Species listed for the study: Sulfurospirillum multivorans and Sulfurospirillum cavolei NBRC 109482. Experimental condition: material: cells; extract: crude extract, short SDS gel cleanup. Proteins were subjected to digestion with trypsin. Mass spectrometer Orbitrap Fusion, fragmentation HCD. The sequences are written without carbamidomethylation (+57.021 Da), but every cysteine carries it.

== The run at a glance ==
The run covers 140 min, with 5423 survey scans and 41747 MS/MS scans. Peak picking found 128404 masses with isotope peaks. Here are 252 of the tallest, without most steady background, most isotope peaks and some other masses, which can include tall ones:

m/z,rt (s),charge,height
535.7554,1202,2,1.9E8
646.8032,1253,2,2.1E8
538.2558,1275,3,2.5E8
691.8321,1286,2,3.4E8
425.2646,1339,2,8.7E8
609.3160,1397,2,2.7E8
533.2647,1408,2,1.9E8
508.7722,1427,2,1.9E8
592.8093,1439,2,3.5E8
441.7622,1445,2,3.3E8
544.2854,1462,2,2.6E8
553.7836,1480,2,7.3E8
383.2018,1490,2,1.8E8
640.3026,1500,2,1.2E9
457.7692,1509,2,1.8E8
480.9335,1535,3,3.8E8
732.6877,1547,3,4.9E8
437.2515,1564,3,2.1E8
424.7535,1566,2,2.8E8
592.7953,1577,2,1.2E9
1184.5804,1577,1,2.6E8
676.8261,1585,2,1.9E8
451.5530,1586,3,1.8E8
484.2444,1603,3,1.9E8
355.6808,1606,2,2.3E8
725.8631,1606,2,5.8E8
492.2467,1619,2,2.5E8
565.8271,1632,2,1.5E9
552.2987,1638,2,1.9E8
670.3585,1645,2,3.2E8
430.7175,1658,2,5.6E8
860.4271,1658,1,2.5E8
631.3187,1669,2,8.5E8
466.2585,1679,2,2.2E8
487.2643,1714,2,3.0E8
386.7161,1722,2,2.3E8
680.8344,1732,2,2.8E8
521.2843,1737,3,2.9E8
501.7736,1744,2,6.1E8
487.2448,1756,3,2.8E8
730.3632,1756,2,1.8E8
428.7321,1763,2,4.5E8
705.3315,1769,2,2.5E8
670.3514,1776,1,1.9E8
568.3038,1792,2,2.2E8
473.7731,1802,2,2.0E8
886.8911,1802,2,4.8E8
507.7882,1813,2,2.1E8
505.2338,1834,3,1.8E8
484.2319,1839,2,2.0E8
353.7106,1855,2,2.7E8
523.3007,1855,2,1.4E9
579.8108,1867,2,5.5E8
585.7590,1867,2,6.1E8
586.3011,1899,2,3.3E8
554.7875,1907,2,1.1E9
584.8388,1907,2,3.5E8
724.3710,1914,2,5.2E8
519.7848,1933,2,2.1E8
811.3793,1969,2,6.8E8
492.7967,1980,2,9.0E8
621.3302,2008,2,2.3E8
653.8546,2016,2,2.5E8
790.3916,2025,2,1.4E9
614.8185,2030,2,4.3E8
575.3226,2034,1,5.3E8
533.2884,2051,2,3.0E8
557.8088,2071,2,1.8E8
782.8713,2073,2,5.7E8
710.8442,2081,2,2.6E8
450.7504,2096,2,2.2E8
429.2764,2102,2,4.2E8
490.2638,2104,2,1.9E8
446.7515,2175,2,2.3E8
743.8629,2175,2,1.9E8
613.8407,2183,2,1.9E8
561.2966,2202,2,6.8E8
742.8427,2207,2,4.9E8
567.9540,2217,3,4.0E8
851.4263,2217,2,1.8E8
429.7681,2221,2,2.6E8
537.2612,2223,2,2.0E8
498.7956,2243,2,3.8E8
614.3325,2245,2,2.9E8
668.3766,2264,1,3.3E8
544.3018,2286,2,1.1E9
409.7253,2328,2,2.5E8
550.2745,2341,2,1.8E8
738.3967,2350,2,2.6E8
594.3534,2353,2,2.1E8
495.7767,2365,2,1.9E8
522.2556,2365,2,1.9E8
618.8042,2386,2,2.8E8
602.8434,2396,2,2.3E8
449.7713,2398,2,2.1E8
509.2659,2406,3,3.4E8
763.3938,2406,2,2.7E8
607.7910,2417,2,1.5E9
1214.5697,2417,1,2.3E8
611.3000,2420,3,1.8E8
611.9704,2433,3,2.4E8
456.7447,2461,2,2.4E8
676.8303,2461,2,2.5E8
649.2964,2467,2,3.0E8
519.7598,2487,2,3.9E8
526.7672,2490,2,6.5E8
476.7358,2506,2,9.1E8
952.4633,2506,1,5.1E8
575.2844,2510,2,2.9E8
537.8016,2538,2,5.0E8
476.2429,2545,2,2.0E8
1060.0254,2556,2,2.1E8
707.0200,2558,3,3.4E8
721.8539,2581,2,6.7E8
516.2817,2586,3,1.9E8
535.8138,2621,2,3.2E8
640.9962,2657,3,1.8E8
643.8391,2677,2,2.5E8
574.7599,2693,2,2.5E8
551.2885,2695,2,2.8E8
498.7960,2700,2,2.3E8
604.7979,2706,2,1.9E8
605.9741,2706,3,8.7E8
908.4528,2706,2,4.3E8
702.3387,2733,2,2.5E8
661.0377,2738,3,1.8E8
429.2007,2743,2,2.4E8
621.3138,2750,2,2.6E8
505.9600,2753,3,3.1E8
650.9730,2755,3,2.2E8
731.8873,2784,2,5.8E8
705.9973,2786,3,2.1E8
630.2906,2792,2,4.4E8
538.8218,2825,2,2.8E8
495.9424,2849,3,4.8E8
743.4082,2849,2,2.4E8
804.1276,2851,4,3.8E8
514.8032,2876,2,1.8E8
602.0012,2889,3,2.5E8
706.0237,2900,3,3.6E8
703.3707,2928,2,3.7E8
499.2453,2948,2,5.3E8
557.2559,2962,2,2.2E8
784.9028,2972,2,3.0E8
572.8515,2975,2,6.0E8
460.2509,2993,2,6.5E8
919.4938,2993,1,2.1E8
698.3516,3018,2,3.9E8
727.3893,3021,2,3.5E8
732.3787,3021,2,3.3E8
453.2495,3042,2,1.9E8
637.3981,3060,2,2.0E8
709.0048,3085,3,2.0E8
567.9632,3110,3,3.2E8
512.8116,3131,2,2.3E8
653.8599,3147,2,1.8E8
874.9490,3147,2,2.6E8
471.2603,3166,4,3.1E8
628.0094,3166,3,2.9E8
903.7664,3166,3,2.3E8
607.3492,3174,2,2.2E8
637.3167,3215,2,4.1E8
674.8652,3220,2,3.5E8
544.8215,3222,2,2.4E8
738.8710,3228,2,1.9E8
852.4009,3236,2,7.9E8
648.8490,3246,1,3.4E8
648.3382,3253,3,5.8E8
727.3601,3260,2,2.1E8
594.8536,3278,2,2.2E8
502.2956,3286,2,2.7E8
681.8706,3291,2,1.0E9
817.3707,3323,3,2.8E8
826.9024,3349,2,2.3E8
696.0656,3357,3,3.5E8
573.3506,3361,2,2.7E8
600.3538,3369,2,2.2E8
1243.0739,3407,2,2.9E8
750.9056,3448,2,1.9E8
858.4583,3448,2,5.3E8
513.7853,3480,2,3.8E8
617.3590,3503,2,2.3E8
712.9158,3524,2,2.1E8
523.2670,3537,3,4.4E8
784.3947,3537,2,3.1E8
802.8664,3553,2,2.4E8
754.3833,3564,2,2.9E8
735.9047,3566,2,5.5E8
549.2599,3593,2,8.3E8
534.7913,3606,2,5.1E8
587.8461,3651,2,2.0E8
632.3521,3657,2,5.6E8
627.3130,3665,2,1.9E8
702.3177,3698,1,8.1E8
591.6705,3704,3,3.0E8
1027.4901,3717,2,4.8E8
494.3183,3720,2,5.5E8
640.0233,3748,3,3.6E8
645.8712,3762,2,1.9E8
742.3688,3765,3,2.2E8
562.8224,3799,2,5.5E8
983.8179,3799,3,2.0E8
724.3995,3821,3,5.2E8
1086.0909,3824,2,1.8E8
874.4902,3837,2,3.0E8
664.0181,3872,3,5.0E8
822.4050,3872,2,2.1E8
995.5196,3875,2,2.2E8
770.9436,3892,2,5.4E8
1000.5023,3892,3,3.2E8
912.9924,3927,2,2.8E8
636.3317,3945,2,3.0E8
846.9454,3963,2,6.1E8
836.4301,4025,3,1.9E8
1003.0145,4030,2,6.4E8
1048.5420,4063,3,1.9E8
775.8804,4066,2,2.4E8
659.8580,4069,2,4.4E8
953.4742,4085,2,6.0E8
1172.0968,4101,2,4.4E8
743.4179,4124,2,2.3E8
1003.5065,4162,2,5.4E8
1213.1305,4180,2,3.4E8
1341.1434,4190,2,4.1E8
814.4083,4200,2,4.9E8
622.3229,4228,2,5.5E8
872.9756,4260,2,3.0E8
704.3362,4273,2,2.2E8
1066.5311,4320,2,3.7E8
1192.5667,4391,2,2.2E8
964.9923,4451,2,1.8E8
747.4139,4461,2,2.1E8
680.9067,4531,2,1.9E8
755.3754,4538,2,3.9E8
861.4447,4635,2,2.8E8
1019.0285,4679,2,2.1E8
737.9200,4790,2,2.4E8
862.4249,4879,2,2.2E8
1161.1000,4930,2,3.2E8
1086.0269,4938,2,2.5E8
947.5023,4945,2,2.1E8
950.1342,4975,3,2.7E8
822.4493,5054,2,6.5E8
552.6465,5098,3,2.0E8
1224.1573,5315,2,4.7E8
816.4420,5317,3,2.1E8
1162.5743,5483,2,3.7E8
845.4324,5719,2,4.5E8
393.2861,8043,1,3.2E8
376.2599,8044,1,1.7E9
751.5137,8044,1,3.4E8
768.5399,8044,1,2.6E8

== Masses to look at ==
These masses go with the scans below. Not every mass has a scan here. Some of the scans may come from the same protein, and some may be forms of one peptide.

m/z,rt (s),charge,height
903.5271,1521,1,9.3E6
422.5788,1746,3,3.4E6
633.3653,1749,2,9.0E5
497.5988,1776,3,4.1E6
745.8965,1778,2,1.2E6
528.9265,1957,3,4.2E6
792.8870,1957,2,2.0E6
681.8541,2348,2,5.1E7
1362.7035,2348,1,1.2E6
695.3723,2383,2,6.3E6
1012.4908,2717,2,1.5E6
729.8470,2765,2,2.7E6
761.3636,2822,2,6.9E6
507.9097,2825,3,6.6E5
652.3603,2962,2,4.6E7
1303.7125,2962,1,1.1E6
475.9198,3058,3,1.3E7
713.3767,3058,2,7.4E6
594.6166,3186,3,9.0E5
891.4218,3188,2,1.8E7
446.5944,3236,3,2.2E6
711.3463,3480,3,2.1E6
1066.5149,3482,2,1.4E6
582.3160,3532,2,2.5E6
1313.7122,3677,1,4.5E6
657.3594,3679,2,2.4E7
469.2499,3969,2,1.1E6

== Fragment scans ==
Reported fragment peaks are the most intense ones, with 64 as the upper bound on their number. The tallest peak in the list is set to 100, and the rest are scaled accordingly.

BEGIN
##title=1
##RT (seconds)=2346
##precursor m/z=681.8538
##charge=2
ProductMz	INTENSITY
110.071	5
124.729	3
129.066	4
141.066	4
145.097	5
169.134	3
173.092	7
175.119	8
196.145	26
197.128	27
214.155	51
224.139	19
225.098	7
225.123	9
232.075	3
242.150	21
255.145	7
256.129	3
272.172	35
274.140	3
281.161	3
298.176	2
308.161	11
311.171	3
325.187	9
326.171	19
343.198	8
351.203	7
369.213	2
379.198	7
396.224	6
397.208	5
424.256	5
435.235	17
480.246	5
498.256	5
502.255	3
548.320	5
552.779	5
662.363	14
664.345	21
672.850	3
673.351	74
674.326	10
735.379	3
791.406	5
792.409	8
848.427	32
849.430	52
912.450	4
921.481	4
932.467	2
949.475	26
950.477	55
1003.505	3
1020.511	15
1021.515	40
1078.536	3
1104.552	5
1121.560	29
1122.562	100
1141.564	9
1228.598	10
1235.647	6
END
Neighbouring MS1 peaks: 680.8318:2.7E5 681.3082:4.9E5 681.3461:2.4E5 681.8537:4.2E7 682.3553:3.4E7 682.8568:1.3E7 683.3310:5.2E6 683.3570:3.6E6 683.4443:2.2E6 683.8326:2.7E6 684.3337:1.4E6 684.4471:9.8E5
Candidate: QLTATGENLYPR (near certain)
Protein: Protein TolB (SMUL_0692, A0AA86AJS5)
Peak identities: 145.097: int(TA-CO) | 173.092: int(TA) | 175.119: y1 | 214.155: a2 | 224.139: b2-H2O | 225.123: b2-NH3 | 242.150: b2 | 255.145: y2-NH3 | 256.129: int(TAT-H2O) | 272.172: y2 | 274.140: int(TAT) | 325.187: b3-H2O | 326.171: b3-NH3 | 343.198: b3 | 396.224: b4-H2O | 397.208: b4-NH3 | 435.235: y3 | 498.256: b5-NH3 | 548.320: y4 | 662.363: y5 | 672.850: p-H2O 2+ | 791.406: y6 | 848.427: y7 | 949.475: y8 | 1020.511: y9 | 1121.560: y10

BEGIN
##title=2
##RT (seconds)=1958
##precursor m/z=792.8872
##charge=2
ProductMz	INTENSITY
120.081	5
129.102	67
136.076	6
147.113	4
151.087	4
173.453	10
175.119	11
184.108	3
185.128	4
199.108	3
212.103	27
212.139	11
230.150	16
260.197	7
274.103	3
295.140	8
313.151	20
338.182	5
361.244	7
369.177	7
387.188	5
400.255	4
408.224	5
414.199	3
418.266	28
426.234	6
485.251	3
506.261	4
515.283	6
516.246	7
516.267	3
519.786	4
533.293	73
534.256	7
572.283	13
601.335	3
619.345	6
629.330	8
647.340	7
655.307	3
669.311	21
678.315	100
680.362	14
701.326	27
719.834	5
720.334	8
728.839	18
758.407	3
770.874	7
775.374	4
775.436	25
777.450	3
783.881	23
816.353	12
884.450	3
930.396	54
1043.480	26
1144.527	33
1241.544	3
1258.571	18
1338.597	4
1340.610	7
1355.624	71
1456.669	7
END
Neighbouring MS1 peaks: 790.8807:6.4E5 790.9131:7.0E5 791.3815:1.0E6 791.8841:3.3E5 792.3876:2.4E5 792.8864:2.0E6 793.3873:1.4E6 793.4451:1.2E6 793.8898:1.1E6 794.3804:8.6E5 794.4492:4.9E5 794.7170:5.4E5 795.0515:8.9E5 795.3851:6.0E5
Candidate: KTPNTINDESFYR (near certain)
Protein: Transformation system protein (SMUL_1490, A0AA86DZR7)
Peak identities: 120.081: immonium F | 136.076: immonium Y | 175.119: y1 | 184.108: int(PN-CO) | 199.108: int(TP) | 212.103: int(PN) | 212.139: b2-H2O | 230.150: b2 | 295.140: int(TPN-H2O) | 313.151: int(TPN) | 338.182: y2 | 414.199: int(TPNT) | 426.234: int(PNTI) | 485.251: y3 | 572.283: y4 | 655.307: int(PNTIND) | 669.311: y11-H2O 2+ | 678.315: y11 2+ | 701.326: y5 | 719.834: y12-H2O 2+ | 720.334: y12-H2O 2+ isotope | 728.839: y12 2+ | 783.881: p-H2O 2+ | 816.353: y6 | 884.450: b8 | 930.396: y7 | 1043.480: y8 | 1144.527: y9 | 1241.544: y10-NH3 | 1258.571: y10 | 1338.597: y11-NH3 | 1355.624: y11 | 1456.669: y12

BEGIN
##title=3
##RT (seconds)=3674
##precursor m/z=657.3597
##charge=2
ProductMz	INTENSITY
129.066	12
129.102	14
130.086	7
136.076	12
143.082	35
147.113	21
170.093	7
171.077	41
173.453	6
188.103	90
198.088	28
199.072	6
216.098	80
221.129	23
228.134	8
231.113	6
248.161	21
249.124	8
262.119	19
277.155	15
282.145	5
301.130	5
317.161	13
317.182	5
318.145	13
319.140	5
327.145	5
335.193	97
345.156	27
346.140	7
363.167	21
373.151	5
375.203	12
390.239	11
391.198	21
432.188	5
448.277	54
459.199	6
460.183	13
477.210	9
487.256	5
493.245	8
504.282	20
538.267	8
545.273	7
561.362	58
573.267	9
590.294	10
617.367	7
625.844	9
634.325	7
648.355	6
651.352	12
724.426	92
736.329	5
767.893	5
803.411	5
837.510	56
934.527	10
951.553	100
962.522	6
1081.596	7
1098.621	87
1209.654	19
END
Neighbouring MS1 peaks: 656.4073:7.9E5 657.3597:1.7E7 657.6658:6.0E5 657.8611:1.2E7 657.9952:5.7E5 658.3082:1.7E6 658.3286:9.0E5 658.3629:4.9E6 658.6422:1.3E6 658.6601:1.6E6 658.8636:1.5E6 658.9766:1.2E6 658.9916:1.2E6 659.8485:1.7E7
Candidate: NTFNLYLISTK (near certain)
Protein: Protein TolB (SMUL_0692, A0AA86AJS5)
Peak identities: 129.102: y1-H2O | 130.086: y1-NH3 | 136.076: immonium Y | 147.113: y1 | 188.103: a2 | 198.088: b2-H2O | 199.072: b2-NH3 | 216.098: b2 | 221.129: int(TF-CO) | 228.134: int(NL) | 231.113: int(TF-H2O) | 248.161: y2 | 249.124: int(TF) | 262.119: int(FN) | 277.155: int(LY) | 317.182: y3-H2O | 335.193: y3 | 345.156: b3-H2O | 346.140: b3-NH3 | 363.167: b3 | 375.203: int(FNL) | 390.239: int(LYL) | 391.198: int(NLY) | 448.277: y4 | 459.199: b4-H2O | 460.183: b4-NH3 | 477.210: b4 | 504.282: int(NLYL) | 538.267: int(FNLY) | 561.362: y5 | 573.267: b5-NH3 | 590.294: b5 | 648.355: p-H2O 2+ | 724.426: y6 | 736.329: b6-NH3 | 837.510: y7 | 934.527: y8-NH3 | 951.553: y8 | 1081.596: y9-NH3 | 1098.621: y9

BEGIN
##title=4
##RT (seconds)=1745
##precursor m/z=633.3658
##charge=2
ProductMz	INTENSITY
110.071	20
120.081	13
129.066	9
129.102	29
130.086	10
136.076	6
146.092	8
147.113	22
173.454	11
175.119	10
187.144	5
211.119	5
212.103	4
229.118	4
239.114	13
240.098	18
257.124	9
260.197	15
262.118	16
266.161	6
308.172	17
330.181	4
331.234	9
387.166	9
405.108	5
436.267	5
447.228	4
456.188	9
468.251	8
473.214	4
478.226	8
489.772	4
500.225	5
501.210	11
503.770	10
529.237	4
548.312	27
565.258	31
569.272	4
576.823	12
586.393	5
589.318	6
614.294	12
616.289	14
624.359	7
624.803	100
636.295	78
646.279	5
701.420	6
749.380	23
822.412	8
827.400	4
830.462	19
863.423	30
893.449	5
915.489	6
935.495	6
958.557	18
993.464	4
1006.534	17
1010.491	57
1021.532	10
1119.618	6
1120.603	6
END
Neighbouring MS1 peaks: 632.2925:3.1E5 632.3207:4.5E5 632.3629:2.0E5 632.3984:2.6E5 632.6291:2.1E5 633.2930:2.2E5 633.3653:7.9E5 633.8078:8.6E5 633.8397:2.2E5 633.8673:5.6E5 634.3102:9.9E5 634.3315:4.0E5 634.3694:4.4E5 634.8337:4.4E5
Candidate: LGHKEDAALALK (near certain)
Protein: Transformation system protein (SMUL_1490, A0AA86DZR7)
Peak identities: 110.071: immonium H | 129.102: y1-H2O | 130.086: y1-NH3 | 147.113: y1 | 260.197: y2 | 308.172: b3 | 331.234: y3 | 436.267: b4 | 468.251: b9 2+ | 503.770: b10 2+ | 548.312: y10 2+ | 576.823: y11 2+ | 586.393: y6 | 624.359: p-H2O 2+ | 701.420: y7 | 822.412: b8 | 830.462: y8 | 935.495: b9 | 958.557: y9 | 1006.534: b10 | 1119.618: b11
Likely also present: QQFNIASSSER [z=2] - 175.119: y1 | 257.124: b2 | 478.226: y4 | 565.258: y5 | 636.295: y6 | 749.380: y7 | 863.423: y8 | 1010.491: y9

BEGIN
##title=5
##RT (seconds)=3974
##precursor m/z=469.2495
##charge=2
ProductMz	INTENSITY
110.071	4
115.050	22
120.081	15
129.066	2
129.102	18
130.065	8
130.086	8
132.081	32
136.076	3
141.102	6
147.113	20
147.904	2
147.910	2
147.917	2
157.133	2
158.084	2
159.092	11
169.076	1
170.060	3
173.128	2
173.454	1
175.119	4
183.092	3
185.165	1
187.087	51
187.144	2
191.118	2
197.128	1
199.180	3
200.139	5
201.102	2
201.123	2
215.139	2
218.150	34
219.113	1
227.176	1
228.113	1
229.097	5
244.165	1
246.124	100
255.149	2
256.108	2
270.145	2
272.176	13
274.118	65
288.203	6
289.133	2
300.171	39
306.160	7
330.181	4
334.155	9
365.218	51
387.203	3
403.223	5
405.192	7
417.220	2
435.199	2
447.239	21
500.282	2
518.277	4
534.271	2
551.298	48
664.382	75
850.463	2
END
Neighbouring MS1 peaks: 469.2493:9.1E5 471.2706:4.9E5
Candidate: SWIWFAK (near certain)
Protein: Transformation system protein (SMUL_1490, A0AA86DZR7)
Peak identities: 120.081: immonium F | 129.102: y1-H2O | 130.086: y1-NH3 | 147.113: y1 | 159.092: immonium W | 191.118: int(FA-CO) | 200.139: y2-H2O | 201.123: y2-NH3 | 218.150: y2 | 219.113: int(FA) | 246.124: a2 | 256.108: b2-H2O | 272.176: int(WI-CO) | 274.118: b2 | 300.171: int(WI) | 306.160: int(WF-CO) | 334.155: int(WF) | 365.218: y3 | 387.203: b3 | 405.192: int(WFA) | 417.220: y6-NH3 2+ | 447.239: int(IWF) | 518.277: int(IWFA) | 534.271: y4-NH3 | 551.298: y4 | 664.382: y5 | 850.463: y6

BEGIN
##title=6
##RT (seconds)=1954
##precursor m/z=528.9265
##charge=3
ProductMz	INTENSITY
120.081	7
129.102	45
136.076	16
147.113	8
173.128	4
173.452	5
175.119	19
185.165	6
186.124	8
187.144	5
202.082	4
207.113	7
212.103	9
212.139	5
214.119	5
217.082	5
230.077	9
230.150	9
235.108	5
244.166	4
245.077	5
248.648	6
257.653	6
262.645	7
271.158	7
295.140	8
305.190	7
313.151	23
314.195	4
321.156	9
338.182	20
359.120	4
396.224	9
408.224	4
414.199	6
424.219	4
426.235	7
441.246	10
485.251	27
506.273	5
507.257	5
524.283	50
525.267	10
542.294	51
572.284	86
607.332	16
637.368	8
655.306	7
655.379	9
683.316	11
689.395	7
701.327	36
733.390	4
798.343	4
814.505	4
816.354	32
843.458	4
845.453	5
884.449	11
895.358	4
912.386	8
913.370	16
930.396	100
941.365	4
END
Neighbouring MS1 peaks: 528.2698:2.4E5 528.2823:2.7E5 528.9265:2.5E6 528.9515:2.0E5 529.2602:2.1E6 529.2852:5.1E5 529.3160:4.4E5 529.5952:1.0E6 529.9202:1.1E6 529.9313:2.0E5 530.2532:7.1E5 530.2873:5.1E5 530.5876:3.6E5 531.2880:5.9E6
The same neutral mass as scan 2, in a different charge state and at about the same time. Shared peaks include scan 2's b8, y1, y2, y3, y4, y5, y6 and y7.
Candidate: KTPNTINDESFYR (near certain)
Protein: Transformation system protein (SMUL_1490, A0AA86DZR7)
Peak identities: 120.081: immonium F | 136.076: immonium Y | 175.119: y1 | 202.082: int(ND-CO) | 207.113: int(SF-CO) | 212.103: int(PN) | 212.139: b2-H2O | 217.082: int(ES) | 230.077: int(ND) | 230.150: b2 | 235.108: int(SF) | 245.077: int(DE) | 262.645: b5-H2O 2+ | 295.140: int(TPN-H2O) | 313.151: int(TPN) | 321.156: y2-NH3 | 338.182: y2 | 359.120: int(NDE) | 414.199: int(TPNT) | 424.219: b4-NH3 | 426.235: int(PNTI) | 441.246: b4 | 485.251: y3 | 524.283: b5-H2O | 525.267: b5-NH3 | 542.294: b5 | 572.284: y4 | 637.368: b6-H2O | 655.306: int(PNTIND) | 655.379: b6 | 683.316: y5-H2O | 701.327: y5 | 798.343: y6-H2O | 816.354: y6 | 884.449: b8 | 912.386: y7-H2O | 913.370: y7-NH3 | 930.396: y7

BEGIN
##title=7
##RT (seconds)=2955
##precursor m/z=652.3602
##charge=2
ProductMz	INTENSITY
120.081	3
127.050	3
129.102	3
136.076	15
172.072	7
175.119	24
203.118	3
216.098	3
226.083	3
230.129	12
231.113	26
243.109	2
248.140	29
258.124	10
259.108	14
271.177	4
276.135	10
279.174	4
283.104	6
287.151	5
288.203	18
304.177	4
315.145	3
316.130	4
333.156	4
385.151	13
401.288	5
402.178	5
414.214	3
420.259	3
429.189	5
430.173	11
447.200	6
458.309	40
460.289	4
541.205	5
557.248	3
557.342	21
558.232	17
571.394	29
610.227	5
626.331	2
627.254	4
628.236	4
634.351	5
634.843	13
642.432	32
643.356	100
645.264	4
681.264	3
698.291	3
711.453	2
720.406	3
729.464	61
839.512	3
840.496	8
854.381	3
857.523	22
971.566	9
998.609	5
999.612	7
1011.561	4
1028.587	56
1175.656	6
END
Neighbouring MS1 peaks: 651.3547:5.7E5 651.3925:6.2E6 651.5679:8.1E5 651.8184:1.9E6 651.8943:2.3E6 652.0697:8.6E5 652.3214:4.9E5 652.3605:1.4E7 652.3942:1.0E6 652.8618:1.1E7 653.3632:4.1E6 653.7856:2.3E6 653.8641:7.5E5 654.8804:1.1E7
Candidate: QFGNQSALGIIR (near certain)
Protein: Protein TolB (SMUL_0692, A0AA86AJS5)
Peak identities: 120.081: immonium F | 172.072: int(GN) | 175.119: y1 | 216.098: int(QS) | 243.109: int(NQ) | 248.140: a2 | 258.124: b2-H2O | 259.108: b2-NH3 | 271.177: y2-NH3 | 276.135: b2 | 288.203: y2 | 315.145: b3-H2O | 316.130: b3-NH3 | 333.156: b3 | 401.288: y3 | 420.259: y8-H2O 2+ | 429.189: b4-H2O | 430.173: b4-NH3 | 447.200: b4 | 458.309: y4 | 557.248: b5-H2O | 558.232: b5-NH3 | 571.394: y5 | 642.432: y6 | 643.356: p-H2O 2+ | 645.264: b6-NH3 | 711.453: y7-H2O | 729.464: y7 | 839.512: y8-H2O | 840.496: y8-NH3 | 857.523: y8 | 971.566: y9 | 1011.561: y10-NH3 | 1028.587: y10 | 1175.656: y11

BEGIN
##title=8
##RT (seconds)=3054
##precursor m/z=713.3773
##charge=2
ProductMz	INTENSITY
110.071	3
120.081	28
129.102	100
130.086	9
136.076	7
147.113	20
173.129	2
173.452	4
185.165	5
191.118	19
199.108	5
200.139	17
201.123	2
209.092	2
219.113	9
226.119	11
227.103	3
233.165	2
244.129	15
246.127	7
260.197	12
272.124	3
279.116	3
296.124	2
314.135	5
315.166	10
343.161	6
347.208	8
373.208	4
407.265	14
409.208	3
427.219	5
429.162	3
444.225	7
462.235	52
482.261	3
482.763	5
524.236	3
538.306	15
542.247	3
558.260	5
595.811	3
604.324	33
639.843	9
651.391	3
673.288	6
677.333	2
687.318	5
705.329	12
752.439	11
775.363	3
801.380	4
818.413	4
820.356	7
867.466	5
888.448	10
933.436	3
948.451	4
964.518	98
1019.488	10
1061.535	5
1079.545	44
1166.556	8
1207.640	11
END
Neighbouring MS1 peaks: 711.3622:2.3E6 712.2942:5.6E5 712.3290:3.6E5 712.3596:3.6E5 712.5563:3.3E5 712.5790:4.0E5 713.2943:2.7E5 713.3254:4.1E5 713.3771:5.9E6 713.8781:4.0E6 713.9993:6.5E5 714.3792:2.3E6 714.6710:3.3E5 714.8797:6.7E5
Candidate: FAKDPDTIMFIK (near certain)
Protein: Protein TolB (SMUL_0692, A0AA86AJS5)
Peak identities: 120.081: immonium F | 129.102: y1-H2O | 130.086: y1-NH3 | 147.113: y1 | 191.118: a2 | 200.139: int(AK) | 219.113: b2 | 244.129: int(KD) | 260.197: y2 | 279.116: int(MF) | 296.124: int(PDT-H2O) | 314.135: int(PDT) | 315.166: int(AKD) | 347.208: b3 | 407.265: y3 | 427.219: int(PDTI) | 429.162: int(DPDT) | 444.225: b4-H2O | 462.235: b4 | 482.763: y8 2+ | 538.306: y4 | 558.260: int(PDTIM) | 595.811: y10-NH3 2+ | 604.324: y10 2+ | 639.843: y11 2+ | 651.391: y5 | 705.329: int(PDTIMF) | 752.439: y6 | 775.363: b7 | 867.466: y7 | 888.448: b8 | 964.518: y8 | 1019.488: b9 | 1061.535: y9-H2O | 1079.545: y9 | 1166.556: b10 | 1207.640: y10

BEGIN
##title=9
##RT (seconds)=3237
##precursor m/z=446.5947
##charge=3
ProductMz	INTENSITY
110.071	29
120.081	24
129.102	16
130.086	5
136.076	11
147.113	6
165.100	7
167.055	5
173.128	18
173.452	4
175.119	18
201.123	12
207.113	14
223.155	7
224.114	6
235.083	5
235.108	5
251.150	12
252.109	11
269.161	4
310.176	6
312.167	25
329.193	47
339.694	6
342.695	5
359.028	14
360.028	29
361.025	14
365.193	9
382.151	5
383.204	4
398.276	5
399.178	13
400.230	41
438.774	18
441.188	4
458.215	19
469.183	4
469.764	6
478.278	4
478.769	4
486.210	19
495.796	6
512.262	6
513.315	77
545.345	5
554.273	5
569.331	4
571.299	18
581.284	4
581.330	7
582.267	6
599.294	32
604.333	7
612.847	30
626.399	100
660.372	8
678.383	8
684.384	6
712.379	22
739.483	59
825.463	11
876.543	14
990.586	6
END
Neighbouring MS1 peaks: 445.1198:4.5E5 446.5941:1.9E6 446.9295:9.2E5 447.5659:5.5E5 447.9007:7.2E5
Candidate: ISFNHLILAPGR (near certain)
Protein: FAD-dependent dehydrogenase (SMUL_0077, A0AA86AIW4)
Peak identities: 110.071: immonium H | 120.081: immonium F | 165.100: y3 2+ | 173.128: a2 | 175.119: y1 | 201.123: b2 | 207.113: int(SF-CO) | 223.155: int(HL-CO) | 224.114: int(NH-CO) | 235.108: int(SF) | 251.150: int(HL) | 252.109: int(NH) | 312.167: y3-NH3 | 329.193: y3 | 365.193: int(NHL) | 383.204: y4-NH3 | 399.178: int(FNH) | 400.230: y4 | 438.774: y8 2+ | 478.278: int(NHLI) | 486.210: int(SFNH) | 495.796: y9 2+ | 512.262: int(FNHL) | 513.315: y5 | 569.331: y10 2+ | 571.299: a5 | 581.284: b5-H2O | 582.267: b5-NH3 | 599.294: b5 | 604.333: y11-NH3 2+ | 612.847: y11 2+ | 626.399: y6 | 684.384: a6 | 712.379: b6 | 739.483: y7 | 825.463: b7 | 876.543: y8 | 990.586: y9

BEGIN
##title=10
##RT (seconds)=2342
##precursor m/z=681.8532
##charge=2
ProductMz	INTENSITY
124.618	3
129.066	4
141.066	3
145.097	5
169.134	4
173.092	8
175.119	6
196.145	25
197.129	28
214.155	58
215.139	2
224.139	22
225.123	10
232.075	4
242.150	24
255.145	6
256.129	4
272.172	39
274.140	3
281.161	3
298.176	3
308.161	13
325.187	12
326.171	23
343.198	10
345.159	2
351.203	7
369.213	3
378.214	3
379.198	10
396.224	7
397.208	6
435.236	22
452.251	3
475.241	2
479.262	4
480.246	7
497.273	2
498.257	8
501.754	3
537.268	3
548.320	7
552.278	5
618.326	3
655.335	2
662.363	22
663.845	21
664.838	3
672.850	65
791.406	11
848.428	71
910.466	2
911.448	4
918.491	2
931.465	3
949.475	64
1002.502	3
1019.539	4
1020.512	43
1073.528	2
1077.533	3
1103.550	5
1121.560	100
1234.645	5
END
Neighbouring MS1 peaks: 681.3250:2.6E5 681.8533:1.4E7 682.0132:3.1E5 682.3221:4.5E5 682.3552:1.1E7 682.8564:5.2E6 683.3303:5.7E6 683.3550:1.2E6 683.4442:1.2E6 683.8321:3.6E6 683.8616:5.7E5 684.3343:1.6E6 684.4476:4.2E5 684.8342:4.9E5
The same precursor as scan 1 and at about the same time. The peaks in common include scan 1's y3, y4, y5, y6, y7, y8, y9 and y10.
Candidate: QLTATGENLYPR (near certain)
Protein: Protein TolB (SMUL_0692, A0AA86AJS5)
Peak identities: 145.097: int(TA-CO) | 173.092: int(TA) | 175.119: y1 | 197.129: int(LT-H2O) | 214.155: a2 | 215.139: int(LT) | 224.139: b2-H2O | 225.123: b2-NH3 | 242.150: b2 | 255.145: y2-NH3 | 256.129: int(TAT-H2O) | 272.172: y2 | 274.140: int(TAT) | 325.187: b3-H2O | 326.171: b3-NH3 | 343.198: b3 | 396.224: b4-H2O | 397.208: b4-NH3 | 435.236: y3 | 475.241: y8 2+ | 497.273: b5-H2O | 498.257: b5-NH3 | 501.754: y9-H2O 2+ | 548.320: y4 | 552.278: y10-H2O 2+ | 662.363: y5 | 672.850: p-H2O 2+ | 791.406: y6 | 848.428: y7 | 910.466: b9-H2O | 911.448: b9-NH3 | 931.465: y8-H2O | 949.475: y8 | 1002.502: y9-H2O | 1020.512: y9 | 1073.528: b10-H2O | 1103.550: y10-H2O | 1121.560: y10 | 1234.645: y11

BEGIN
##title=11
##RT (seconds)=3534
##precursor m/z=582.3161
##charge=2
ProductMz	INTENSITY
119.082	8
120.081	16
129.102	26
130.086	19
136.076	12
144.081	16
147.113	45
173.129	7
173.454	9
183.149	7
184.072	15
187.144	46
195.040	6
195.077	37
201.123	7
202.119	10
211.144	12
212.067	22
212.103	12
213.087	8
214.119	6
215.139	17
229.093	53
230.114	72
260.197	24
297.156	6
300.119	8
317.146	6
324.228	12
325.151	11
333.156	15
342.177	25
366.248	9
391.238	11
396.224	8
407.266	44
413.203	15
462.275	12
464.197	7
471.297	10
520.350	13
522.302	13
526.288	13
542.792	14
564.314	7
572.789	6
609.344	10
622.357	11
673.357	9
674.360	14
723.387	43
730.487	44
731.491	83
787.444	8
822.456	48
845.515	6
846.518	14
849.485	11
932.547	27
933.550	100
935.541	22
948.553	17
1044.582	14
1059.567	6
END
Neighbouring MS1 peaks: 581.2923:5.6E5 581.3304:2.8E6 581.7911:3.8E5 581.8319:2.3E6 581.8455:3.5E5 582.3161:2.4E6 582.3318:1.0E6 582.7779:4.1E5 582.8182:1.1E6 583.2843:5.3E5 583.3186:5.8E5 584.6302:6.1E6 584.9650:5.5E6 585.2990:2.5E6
Candidate: NNLVNFAMLK (near certain)
Protein: FAD-dependent dehydrogenase (SMUL_0077, A0AA86AIW4)
Peak identities: 120.081: immonium F | 129.102: y1-H2O | 130.086: y1-NH3 | 147.113: y1 | 212.067: b2-NH3 | 229.093: b2 | 260.197: y2 | 325.151: b3-NH3 | 333.156: int(NFA) | 342.177: b3 | 391.238: y3 | 462.275: y4 | 464.197: int(NFAM) | 609.344: y5 | 723.387: y6 | 822.456: y7 | 935.541: y8
Likely also present: TQSDPLIFLK [z=2] - 230.114: b2 | 317.146: b3 | 407.266: y3 | 520.350: y4 | 730.487: y6 | 845.515: y7 | 932.547: y8

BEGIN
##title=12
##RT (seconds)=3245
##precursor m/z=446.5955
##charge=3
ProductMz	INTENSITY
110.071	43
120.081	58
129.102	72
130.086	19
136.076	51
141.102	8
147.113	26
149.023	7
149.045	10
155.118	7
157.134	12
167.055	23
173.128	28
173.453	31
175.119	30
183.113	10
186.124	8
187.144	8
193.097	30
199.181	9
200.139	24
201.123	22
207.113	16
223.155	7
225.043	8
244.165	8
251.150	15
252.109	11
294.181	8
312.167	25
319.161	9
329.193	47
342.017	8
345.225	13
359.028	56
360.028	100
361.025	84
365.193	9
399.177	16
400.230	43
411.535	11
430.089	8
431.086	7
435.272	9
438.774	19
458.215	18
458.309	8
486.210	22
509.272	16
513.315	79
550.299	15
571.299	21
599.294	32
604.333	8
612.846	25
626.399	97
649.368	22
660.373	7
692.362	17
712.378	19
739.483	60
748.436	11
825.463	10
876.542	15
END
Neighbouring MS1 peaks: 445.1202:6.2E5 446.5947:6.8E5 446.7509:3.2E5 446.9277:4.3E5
Same precursor as scan 9 and at about the same time. The peaks in common include scan 9's y3, y4, y5, y6, y7, y8, y8 2+ and y11 2+.
Candidate: ISFNHLILAPGR (near certain)
Protein: FAD-dependent dehydrogenase (SMUL_0077, A0AA86AIW4)
Peak identities: 110.071: immonium H | 120.081: immonium F | 173.128: a2 | 175.119: y1 | 183.113: b2-H2O | 201.123: b2 | 223.155: int(HL-CO) | 251.150: int(HL) | 252.109: int(NH) | 312.167: y3-NH3 | 329.193: y3 | 365.193: int(NHL) | 399.177: int(FNH) | 400.230: y4 | 438.774: y8 2+ | 486.210: int(SFNH) | 513.315: y5 | 571.299: a5 | 599.294: b5 | 604.333: y11-NH3 2+ | 612.846: y11 2+ | 626.399: y6 | 712.378: b6 | 739.483: y7 | 825.463: b7 | 876.542: y8

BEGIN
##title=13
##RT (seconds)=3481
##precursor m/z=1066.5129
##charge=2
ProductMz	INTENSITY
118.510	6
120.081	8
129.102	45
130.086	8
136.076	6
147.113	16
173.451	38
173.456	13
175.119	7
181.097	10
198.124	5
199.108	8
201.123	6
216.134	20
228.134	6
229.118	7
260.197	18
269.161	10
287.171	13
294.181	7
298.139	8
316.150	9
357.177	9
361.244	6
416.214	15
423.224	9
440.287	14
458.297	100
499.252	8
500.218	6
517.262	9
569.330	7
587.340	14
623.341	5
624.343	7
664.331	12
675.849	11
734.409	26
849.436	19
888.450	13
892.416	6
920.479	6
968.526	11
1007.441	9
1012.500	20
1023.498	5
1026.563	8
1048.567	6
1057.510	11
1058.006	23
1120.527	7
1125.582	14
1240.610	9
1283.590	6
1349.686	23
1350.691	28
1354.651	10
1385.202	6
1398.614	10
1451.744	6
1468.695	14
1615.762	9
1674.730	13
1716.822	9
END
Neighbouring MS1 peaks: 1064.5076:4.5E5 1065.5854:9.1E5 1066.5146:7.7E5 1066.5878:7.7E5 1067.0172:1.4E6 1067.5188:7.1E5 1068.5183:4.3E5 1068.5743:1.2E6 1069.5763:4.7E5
Candidate: SKAETFNNDLYDFEPTLK (near certain)
Protein: FAD-dependent dehydrogenase (SMUL_0077, A0AA86AIW4)
Peak identities: 120.081: immonium F | 129.102: y1-H2O | 130.086: y1-NH3 | 136.076: immonium Y | 147.113: y1 | 198.124: b2-H2O | 199.108: b2-NH3 | 201.123: int(DL-CO) | 216.134: b2 | 229.118: int(DL) | 260.197: y2 | 269.161: b3-H2O | 287.171: b3 | 361.244: y3 | 416.214: b4 | 440.287: y4-H2O | 458.297: y4 | 499.252: b5-H2O | 517.262: b5 | 569.330: y5-H2O | 587.340: y5 | 664.331: b6 | 734.409: y6 | 849.436: y7 | 892.416: b8 | 1007.441: b9 | 1012.500: y8 | 1057.510: p-H2O 2+ | 1058.006: p-NH3 2+ | 1120.527: b10 | 1125.582: y9 | 1240.610: y10 | 1283.590: b11 | 1354.651: y11 | 1398.614: b12 | 1468.695: y12 | 1615.762: y13 | 1674.730: b14 | 1716.822: y14

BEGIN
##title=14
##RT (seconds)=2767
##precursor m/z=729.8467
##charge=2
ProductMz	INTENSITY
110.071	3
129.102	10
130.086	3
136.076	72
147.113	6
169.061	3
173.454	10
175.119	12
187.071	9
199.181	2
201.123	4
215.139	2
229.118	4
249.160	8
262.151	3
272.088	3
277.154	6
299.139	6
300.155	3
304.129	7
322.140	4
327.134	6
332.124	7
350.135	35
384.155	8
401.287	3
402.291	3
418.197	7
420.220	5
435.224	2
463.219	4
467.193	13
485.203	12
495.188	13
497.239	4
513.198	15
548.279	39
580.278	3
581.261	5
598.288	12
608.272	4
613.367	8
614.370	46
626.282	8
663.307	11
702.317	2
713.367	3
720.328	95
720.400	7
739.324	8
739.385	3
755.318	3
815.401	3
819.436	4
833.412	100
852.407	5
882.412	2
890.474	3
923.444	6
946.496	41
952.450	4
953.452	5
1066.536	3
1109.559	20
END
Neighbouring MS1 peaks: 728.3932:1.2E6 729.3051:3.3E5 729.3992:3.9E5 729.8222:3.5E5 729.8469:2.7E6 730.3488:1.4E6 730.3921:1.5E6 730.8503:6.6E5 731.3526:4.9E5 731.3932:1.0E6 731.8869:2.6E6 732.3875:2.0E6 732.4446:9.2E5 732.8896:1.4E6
Candidate: EGYYIIGDGAGTSR (near certain)
Protein: FAD-dependent dehydrogenase (SMUL_0077, A0AA86AIW4)
Peak identities: 136.076: immonium Y | 169.061: b2-H2O | 175.119: y1 | 187.071: b2 | 249.160: int(YI-CO) | 262.151: y2 | 277.154: int(YI) | 299.139: int(YY-CO) | 322.140: a3 | 327.134: int(YY) | 332.124: b3-H2O | 350.135: b3 | 384.155: int(GYY) | 420.220: y4 | 485.203: a4 | 495.188: b4-H2O | 497.239: int(GYYI) | 513.198: b4 | 548.279: y6 | 598.288: a5 | 608.272: b5-H2O | 626.282: b5 | 663.307: y7 | 702.317: y8-H2O | 720.328: y8 | 815.401: y9-H2O | 833.412: y9 | 946.496: y10 | 1109.559: y11

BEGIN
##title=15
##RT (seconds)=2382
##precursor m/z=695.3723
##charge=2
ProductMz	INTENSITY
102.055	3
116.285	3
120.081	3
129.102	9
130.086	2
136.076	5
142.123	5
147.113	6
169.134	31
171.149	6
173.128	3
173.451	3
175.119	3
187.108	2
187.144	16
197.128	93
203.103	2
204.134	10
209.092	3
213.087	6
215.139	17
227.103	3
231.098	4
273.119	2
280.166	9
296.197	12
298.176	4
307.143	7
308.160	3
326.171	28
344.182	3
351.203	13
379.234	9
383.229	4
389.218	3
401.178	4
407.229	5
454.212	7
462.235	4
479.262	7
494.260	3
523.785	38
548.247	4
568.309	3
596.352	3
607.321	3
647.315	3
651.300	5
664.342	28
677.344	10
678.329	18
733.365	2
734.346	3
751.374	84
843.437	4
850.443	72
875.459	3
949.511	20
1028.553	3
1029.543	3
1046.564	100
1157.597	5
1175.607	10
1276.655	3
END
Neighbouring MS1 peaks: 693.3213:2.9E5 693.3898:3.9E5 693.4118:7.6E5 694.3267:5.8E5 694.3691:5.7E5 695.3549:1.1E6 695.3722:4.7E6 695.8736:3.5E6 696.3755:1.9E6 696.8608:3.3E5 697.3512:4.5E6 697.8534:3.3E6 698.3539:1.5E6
Candidate: LTEPVVSGQQFGK (near certain)
Protein: FAD-dependent dehydrogenase (SMUL_0077, A0AA86AIW4)
Peak identities: 102.055: immonium E | 120.081: immonium F | 129.102: y1-H2O | 130.086: y1-NH3 | 147.113: y1 | 187.108: y2-NH3 | 187.144: a2 | 197.128: b2-H2O | 203.103: int(TE-CO) | 204.134: y2 | 209.092: int(EP-H2O) | 213.087: int(TE-H2O) | 215.139: b2 | 227.103: int(EP) | 231.098: int(TE) | 273.119: int(SGQ) | 296.197: int(PVV) | 326.171: b3-H2O | 344.182: b3 | 351.203: y3 | 383.229: int(PVVS) | 401.178: int(SGQQ) | 462.235: y4-NH3 | 479.262: y4 | 523.785: y10 2+ | 568.309: int(PVVSGQ) | 607.321: y5 | 647.315: y6-NH3 | 664.342: y6 | 733.365: y7-H2O | 734.346: y7-NH3 | 751.374: y7 | 850.443: y8 | 949.511: y9 | 1028.553: y10-H2O | 1029.543: y10-NH3 | 1046.564: y10 | 1157.597: y11-H2O | 1175.607: y11 | 1276.655: y12

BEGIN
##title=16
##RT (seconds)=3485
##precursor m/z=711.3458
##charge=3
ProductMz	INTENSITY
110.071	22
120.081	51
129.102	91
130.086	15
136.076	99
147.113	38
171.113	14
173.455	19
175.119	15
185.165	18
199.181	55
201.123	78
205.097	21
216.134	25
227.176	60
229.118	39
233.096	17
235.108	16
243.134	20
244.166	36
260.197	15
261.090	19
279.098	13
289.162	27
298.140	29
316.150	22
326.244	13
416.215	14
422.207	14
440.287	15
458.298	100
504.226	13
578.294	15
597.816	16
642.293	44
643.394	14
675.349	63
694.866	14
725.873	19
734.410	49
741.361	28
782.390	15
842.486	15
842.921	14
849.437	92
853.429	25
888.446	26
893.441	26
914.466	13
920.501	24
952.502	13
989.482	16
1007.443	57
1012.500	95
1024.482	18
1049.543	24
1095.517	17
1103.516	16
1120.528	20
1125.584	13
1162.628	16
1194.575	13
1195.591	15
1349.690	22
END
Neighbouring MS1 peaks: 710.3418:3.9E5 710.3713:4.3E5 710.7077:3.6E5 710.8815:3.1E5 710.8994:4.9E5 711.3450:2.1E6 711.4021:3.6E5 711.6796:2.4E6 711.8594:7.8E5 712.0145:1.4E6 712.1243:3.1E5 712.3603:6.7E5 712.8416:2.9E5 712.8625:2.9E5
The same neutral mass as scan 13, in a different charge state and at about the same time. Recurring here: that scan's b10, y1, y2, y4, y6, y7, y8 and y9.
Candidate: SKAETFNNDLYDFEPTLK (near certain)
Protein: FAD-dependent dehydrogenase (SMUL_0077, A0AA86AIW4)
Peak identities: 120.081: immonium F | 129.102: y1-H2O | 130.086: y1-NH3 | 136.076: immonium Y | 147.113: y1 | 201.123: int(DL-CO) | 216.134: b2 | 229.118: int(DL) | 260.197: y2 | 279.098: int(YD) | 416.215: b4 | 440.287: y4-H2O | 458.298: y4 | 504.226: b9 2+ | 734.410: y6 | 849.437: y7 | 1007.443: b9 | 1012.500: y8 | 1120.528: b10 | 1125.584: y9

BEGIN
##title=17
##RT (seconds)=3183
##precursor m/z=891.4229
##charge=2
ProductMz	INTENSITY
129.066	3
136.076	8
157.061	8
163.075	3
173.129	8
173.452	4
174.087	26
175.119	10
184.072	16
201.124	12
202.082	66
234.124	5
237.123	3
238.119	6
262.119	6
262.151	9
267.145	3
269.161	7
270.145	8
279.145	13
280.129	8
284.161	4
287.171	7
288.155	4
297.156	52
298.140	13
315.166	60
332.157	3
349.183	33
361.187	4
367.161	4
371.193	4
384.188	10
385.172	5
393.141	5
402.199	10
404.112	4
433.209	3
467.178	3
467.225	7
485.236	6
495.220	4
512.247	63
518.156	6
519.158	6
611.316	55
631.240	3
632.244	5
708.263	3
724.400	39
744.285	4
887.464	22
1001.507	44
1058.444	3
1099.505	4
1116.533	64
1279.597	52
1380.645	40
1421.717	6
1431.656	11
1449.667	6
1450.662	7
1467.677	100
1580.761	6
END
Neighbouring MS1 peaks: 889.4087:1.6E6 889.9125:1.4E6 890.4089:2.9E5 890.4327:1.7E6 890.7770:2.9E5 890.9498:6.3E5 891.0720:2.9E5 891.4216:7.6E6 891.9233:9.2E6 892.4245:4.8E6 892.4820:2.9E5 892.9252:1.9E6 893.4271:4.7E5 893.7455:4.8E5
Candidate: NSISTYDNYIVYSSR (near certain)
Protein: Protein TolB (SMUL_0692, A0AA86AJS5)
Peak identities: 136.076: immonium Y | 173.129: int(SI-CO) | 174.087: a2 | 175.119: y1 | 184.072: b2-H2O | 201.124: int(SI) | 202.082: b2 | 262.151: y2 | 270.145: int(SIS-H2O) | 287.171: a3 | 288.155: int(SIS) | 297.156: b3-H2O | 298.140: b3-NH3 | 315.166: b3 | 332.157: y3-NH3 | 349.183: y3 | 384.188: b4-H2O | 385.172: b4-NH3 | 393.141: int(YDN) | 402.199: b4 | 467.178: int(STYD) | 485.236: b5-H2O | 495.220: y4-NH3 | 512.247: y4 | 611.316: y5 | 724.400: y6 | 887.464: y7 | 1001.507: y8 | 1058.444: b9 | 1099.505: y9-NH3 | 1116.533: y9 | 1279.597: y10 | 1380.645: y11 | 1449.667: y12-H2O | 1450.662: y12-NH3 | 1467.677: y12 | 1580.761: y13

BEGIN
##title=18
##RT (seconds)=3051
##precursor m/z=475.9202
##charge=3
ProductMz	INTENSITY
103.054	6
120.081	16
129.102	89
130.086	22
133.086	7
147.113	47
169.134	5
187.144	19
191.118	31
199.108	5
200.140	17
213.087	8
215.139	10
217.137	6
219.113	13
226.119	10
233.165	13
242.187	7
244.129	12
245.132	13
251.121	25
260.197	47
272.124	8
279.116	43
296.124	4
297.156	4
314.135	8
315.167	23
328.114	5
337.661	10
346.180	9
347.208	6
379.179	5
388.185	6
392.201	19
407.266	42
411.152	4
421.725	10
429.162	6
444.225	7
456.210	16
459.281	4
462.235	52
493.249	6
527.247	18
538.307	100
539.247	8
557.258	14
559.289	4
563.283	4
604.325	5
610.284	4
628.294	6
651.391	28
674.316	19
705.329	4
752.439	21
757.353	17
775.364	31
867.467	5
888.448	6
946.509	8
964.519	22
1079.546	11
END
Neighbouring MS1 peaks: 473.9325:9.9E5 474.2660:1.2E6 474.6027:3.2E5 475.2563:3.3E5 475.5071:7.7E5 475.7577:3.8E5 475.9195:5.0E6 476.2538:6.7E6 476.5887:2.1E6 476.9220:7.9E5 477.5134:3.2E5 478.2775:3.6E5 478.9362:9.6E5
Same neutral mass as scan 8, at another charge and at about the same time. Shared peaks include that scan's y3, y4, y5, y6, y7, y8, y9 and y10 2+.
Candidate: FAKDPDTIMFIK (near certain)
Protein: Protein TolB (SMUL_0692, A0AA86AJS5)
Peak identities: 120.081: immonium F | 129.102: y1-H2O | 130.086: y1-NH3 | 147.113: y1 | 187.144: int(TI-CO) | 191.118: a2 | 200.140: int(AK) | 213.087: int(DP) | 215.139: int(TI) | 217.137: int(IM-CO) | 219.113: b2 | 242.187: y2-H2O | 244.129: int(KD) | 245.132: int(IM) | 251.121: int(MF-CO) | 260.197: y2 | 279.116: int(MF) | 296.124: int(PDT-H2O) | 314.135: int(PDT) | 315.167: int(AKD) | 328.114: int(DPD) | 337.661: b6 2+ | 346.180: int(TIM) | 347.208: b3 | 379.179: b7-H2O 2+ | 388.185: b7 2+ | 392.201: int(IMF) | 407.266: y3 | 429.162: int(DPDT) | 444.225: b4-H2O | 456.210: int(KDPD) | 462.235: b4 | 493.249: int(TIMF) | 538.307: y4 | 559.289: b5 | 604.325: y10 2+ | 651.391: y5 | 674.316: b6 | 705.329: int(PDTIMF) | 752.439: y6 | 757.353: b7-H2O | 775.364: b7 | 867.467: y7 | 888.448: b8 | 946.509: y8-H2O | 964.519: y8 | 1079.546: y9

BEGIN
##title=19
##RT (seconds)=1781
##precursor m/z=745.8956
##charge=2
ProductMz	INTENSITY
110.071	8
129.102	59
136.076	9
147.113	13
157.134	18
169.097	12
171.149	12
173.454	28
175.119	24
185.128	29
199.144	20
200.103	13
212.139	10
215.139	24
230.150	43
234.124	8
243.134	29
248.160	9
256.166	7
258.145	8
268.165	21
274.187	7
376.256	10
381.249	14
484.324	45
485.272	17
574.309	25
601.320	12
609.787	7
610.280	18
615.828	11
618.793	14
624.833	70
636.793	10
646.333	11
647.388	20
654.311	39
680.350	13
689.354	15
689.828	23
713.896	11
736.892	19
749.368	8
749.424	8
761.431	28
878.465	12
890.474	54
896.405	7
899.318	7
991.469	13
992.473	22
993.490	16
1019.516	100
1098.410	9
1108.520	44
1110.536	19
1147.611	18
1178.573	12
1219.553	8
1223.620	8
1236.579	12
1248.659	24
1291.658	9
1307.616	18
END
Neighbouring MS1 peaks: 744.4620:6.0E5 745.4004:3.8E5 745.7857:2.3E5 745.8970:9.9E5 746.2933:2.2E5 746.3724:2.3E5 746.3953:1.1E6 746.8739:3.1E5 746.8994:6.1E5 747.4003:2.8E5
Candidate: IETKEENYPIVR (near certain)
Protein: FAD-dependent dehydrogenase (SMUL_0077, A0AA86AIW4)
Peak identities: 136.076: immonium Y | 175.119: y1 | 212.139: int(TK-H2O) | 215.139: a2 | 230.150: int(TK) | 243.134: b2 | 258.145: int(KE) | 274.187: y2 | 484.324: y4 | 574.309: y9 2+ | 601.320: b5 | 615.828: y10-H2O 2+ | 624.833: y10 2+ | 647.388: y5 | 680.350: y11-H2O 2+ | 689.354: y11 2+ | 736.892: p-H2O 2+ | 761.431: y6 | 890.474: y7 | 1019.516: y8 | 1147.611: y9 | 1248.659: y10

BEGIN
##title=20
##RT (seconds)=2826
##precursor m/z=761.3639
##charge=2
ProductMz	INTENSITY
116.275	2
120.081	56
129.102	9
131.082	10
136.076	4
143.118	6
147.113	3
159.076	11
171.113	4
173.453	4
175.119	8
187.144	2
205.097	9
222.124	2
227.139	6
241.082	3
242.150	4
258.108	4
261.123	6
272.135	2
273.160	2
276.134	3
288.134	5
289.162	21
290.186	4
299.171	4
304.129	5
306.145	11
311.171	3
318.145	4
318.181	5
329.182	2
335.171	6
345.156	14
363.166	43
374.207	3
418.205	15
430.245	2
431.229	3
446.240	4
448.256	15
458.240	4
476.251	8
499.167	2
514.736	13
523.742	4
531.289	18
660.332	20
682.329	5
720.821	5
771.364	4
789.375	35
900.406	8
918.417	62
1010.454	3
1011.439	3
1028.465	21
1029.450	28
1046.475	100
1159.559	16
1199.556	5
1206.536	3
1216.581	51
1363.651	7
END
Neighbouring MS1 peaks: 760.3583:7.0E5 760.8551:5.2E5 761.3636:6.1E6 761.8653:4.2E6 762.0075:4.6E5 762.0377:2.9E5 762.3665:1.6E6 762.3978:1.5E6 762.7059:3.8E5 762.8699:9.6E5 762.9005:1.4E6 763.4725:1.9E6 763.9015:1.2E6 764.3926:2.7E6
Candidate: SAFGIQEEELENR (near certain)
Protein: Transformation system protein (SMUL_1490, A0AA86DZR7)
Peak identities: 120.081: immonium F | 131.082: a2 | 143.118: int(GI-CO) | 159.076: b2 | 171.113: int(GI) | 175.119: y1 | 205.097: int(FG) | 242.150: int(IQ) | 258.108: int(QE) | 272.135: y2-NH3 | 276.134: int(AFG) | 288.134: b3-H2O | 289.162: y2 | 299.171: int(GIQ) | 306.145: b3 | 318.181: int(FGI) | 335.171: a4 | 345.156: b4-H2O | 363.166: b4 | 418.205: y3 | 446.240: int(FGIQ) | 448.256: a5 | 458.240: b5-H2O | 476.251: b5 | 514.736: y8-H2O 2+ | 523.742: y8 2+ | 531.289: y4 | 660.332: y5 | 682.329: y11 2+ | 771.364: y6-H2O | 789.375: y6 | 900.406: y7-H2O | 918.417: y7 | 1028.465: y8-H2O | 1029.450: y8-NH3 | 1046.475: y8 | 1159.559: y9 | 1199.556: y10-NH3 | 1216.581: y10 | 1363.651: y11

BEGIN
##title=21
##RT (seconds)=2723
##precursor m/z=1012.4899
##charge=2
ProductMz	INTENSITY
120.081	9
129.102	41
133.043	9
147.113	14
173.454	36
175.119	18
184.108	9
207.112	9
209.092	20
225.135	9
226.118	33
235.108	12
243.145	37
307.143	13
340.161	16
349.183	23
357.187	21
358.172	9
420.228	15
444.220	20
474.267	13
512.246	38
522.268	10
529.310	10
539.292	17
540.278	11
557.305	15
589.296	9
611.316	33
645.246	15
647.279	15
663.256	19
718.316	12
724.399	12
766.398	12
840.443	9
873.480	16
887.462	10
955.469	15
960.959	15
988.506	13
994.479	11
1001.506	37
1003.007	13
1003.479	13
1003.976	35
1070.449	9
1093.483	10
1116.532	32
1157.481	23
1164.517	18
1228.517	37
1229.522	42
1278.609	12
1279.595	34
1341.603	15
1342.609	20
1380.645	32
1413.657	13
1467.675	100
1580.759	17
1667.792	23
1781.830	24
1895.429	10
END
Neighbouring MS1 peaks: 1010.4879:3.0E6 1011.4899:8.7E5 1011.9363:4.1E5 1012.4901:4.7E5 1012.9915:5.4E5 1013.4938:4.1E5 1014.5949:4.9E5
Against scan 17, this peptide measures about 242.13 Da heavier. The peaks in common include scan 17's y6, y7, y8, y9, y10, y11, y12 and y13. Moved by the same mass: scan 17's b2 to 444.220 (b4 here), b3 to 557.305 (b5 here).
Candidate: NKNSISTYDNYIVYSSR (near certain)
Protein: Protein TolB (SMUL_0692, A0AA86AJS5)
Peak identities: 175.119: y1 | 225.135: b2-H2O | 226.118: b2-NH3 | 243.145: b2 | 340.161: b3-NH3 | 349.183: y3 | 357.187: b3 | 444.220: b4 | 512.246: y4 | 529.310: a5 | 539.292: b5-H2O | 540.278: b5-NH3 | 557.305: b5 | 611.316: y5 | 724.399: y6 | 887.462: y7 | 955.469: y16 2+ | 1001.506: y8 | 1003.479: p-H2O 2+ | 1003.976: p-NH3 2+ | 1116.532: y9 | 1279.595: y10 | 1380.645: y11 | 1413.657: b12 | 1467.675: y12 | 1580.759: y13 | 1667.792: y14 | 1781.830: y15

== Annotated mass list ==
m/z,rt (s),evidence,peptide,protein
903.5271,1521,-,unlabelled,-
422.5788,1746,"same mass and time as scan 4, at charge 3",LGHKEDAALALK,Transformation system protein (A0AA86DZR7)
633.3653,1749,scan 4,LGHKEDAALALK,Transformation system protein (A0AA86DZR7)
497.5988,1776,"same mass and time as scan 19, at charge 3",IETKEENYPIVR,FAD-dependent dehydrogenase (A0AA86AIW4)
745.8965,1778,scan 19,IETKEENYPIVR,FAD-dependent dehydrogenase (A0AA86AIW4)
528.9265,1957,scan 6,KTPNTINDESFYR,Transformation system protein (A0AA86DZR7)
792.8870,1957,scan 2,KTPNTINDESFYR,Transformation system protein (A0AA86DZR7)
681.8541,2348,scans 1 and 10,QLTATGENLYPR,Protein TolB (A0AA86AJS5)
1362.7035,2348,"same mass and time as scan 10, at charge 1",QLTATGENLYPR,Protein TolB (A0AA86AJS5)
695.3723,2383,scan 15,LTEPVVSGQQFGK,FAD-dependent dehydrogenase (A0AA86AIW4)
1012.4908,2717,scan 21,NKNSISTYDNYIVYSSR,Protein TolB (A0AA86AJS5)
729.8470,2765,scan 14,EGYYIIGDGAGTSR,FAD-dependent dehydrogenase (A0AA86AIW4)
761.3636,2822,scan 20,SAFGIQEEELENR,Transformation system protein (A0AA86DZR7)
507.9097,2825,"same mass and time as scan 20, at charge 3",SAFGIQEEELENR,Transformation system protein (A0AA86DZR7)
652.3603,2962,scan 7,QFGNQSALGIIR,Protein TolB (A0AA86AJS5)
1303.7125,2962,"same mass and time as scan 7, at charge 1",QFGNQSALGIIR,Protein TolB (A0AA86AJS5)
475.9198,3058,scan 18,FAKDPDTIMFIK,Protein TolB (A0AA86AJS5)
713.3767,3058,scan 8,FAKDPDTIMFIK,Protein TolB (A0AA86AJS5)
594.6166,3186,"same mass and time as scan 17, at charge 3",NSISTYDNYIVYSSR,Protein TolB (A0AA86AJS5)
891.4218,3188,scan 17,NSISTYDNYIVYSSR,Protein TolB (A0AA86AJS5)
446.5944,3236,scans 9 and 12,ISFNHLILAPGR,FAD-dependent dehydrogenase (A0AA86AIW4)
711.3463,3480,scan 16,SKAETFNNDLYDFEPTLK,FAD-dependent dehydrogenase (A0AA86AIW4)
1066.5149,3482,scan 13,SKAETFNNDLYDFEPTLK,FAD-dependent dehydrogenase (A0AA86AIW4)
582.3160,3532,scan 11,NNLVNFAMLK,FAD-dependent dehydrogenase (A0AA86AIW4)
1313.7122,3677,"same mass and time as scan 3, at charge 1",NTFNLYLISTK,Protein TolB (A0AA86AJS5)
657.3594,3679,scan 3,NTFNLYLISTK,Protein TolB (A0AA86AJS5)
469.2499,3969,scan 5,SWIWFAK,Transformation system protein (A0AA86DZR7)

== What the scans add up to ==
- Scans 1, 3, 7, 8, 10, 17, 18 and 21: 6 peptides of Protein TolB (SMUL_0692, A0AA86AJS5). These scans cover residues 325-341, 350-360 and 366-401 of its 422 residues.
- Scans 2, 4, 5, 6 and 20: 4 peptides of Transformation system protein (SMUL_1490, A0AA86DZR7). These scans cover residues 131-143, 148-160, 244-250 and 255-266 of its 291 residues.
- Scans 9, 11, 12, 13, 14, 15, 16 and 19: 6 peptides of FAD-dependent dehydrogenase (SMUL_0077, A0AA86AIW4). These scans cover residues 163-174, 202-213, 261-270, 274-286, 314-331 and 394-407 of its 428 residues.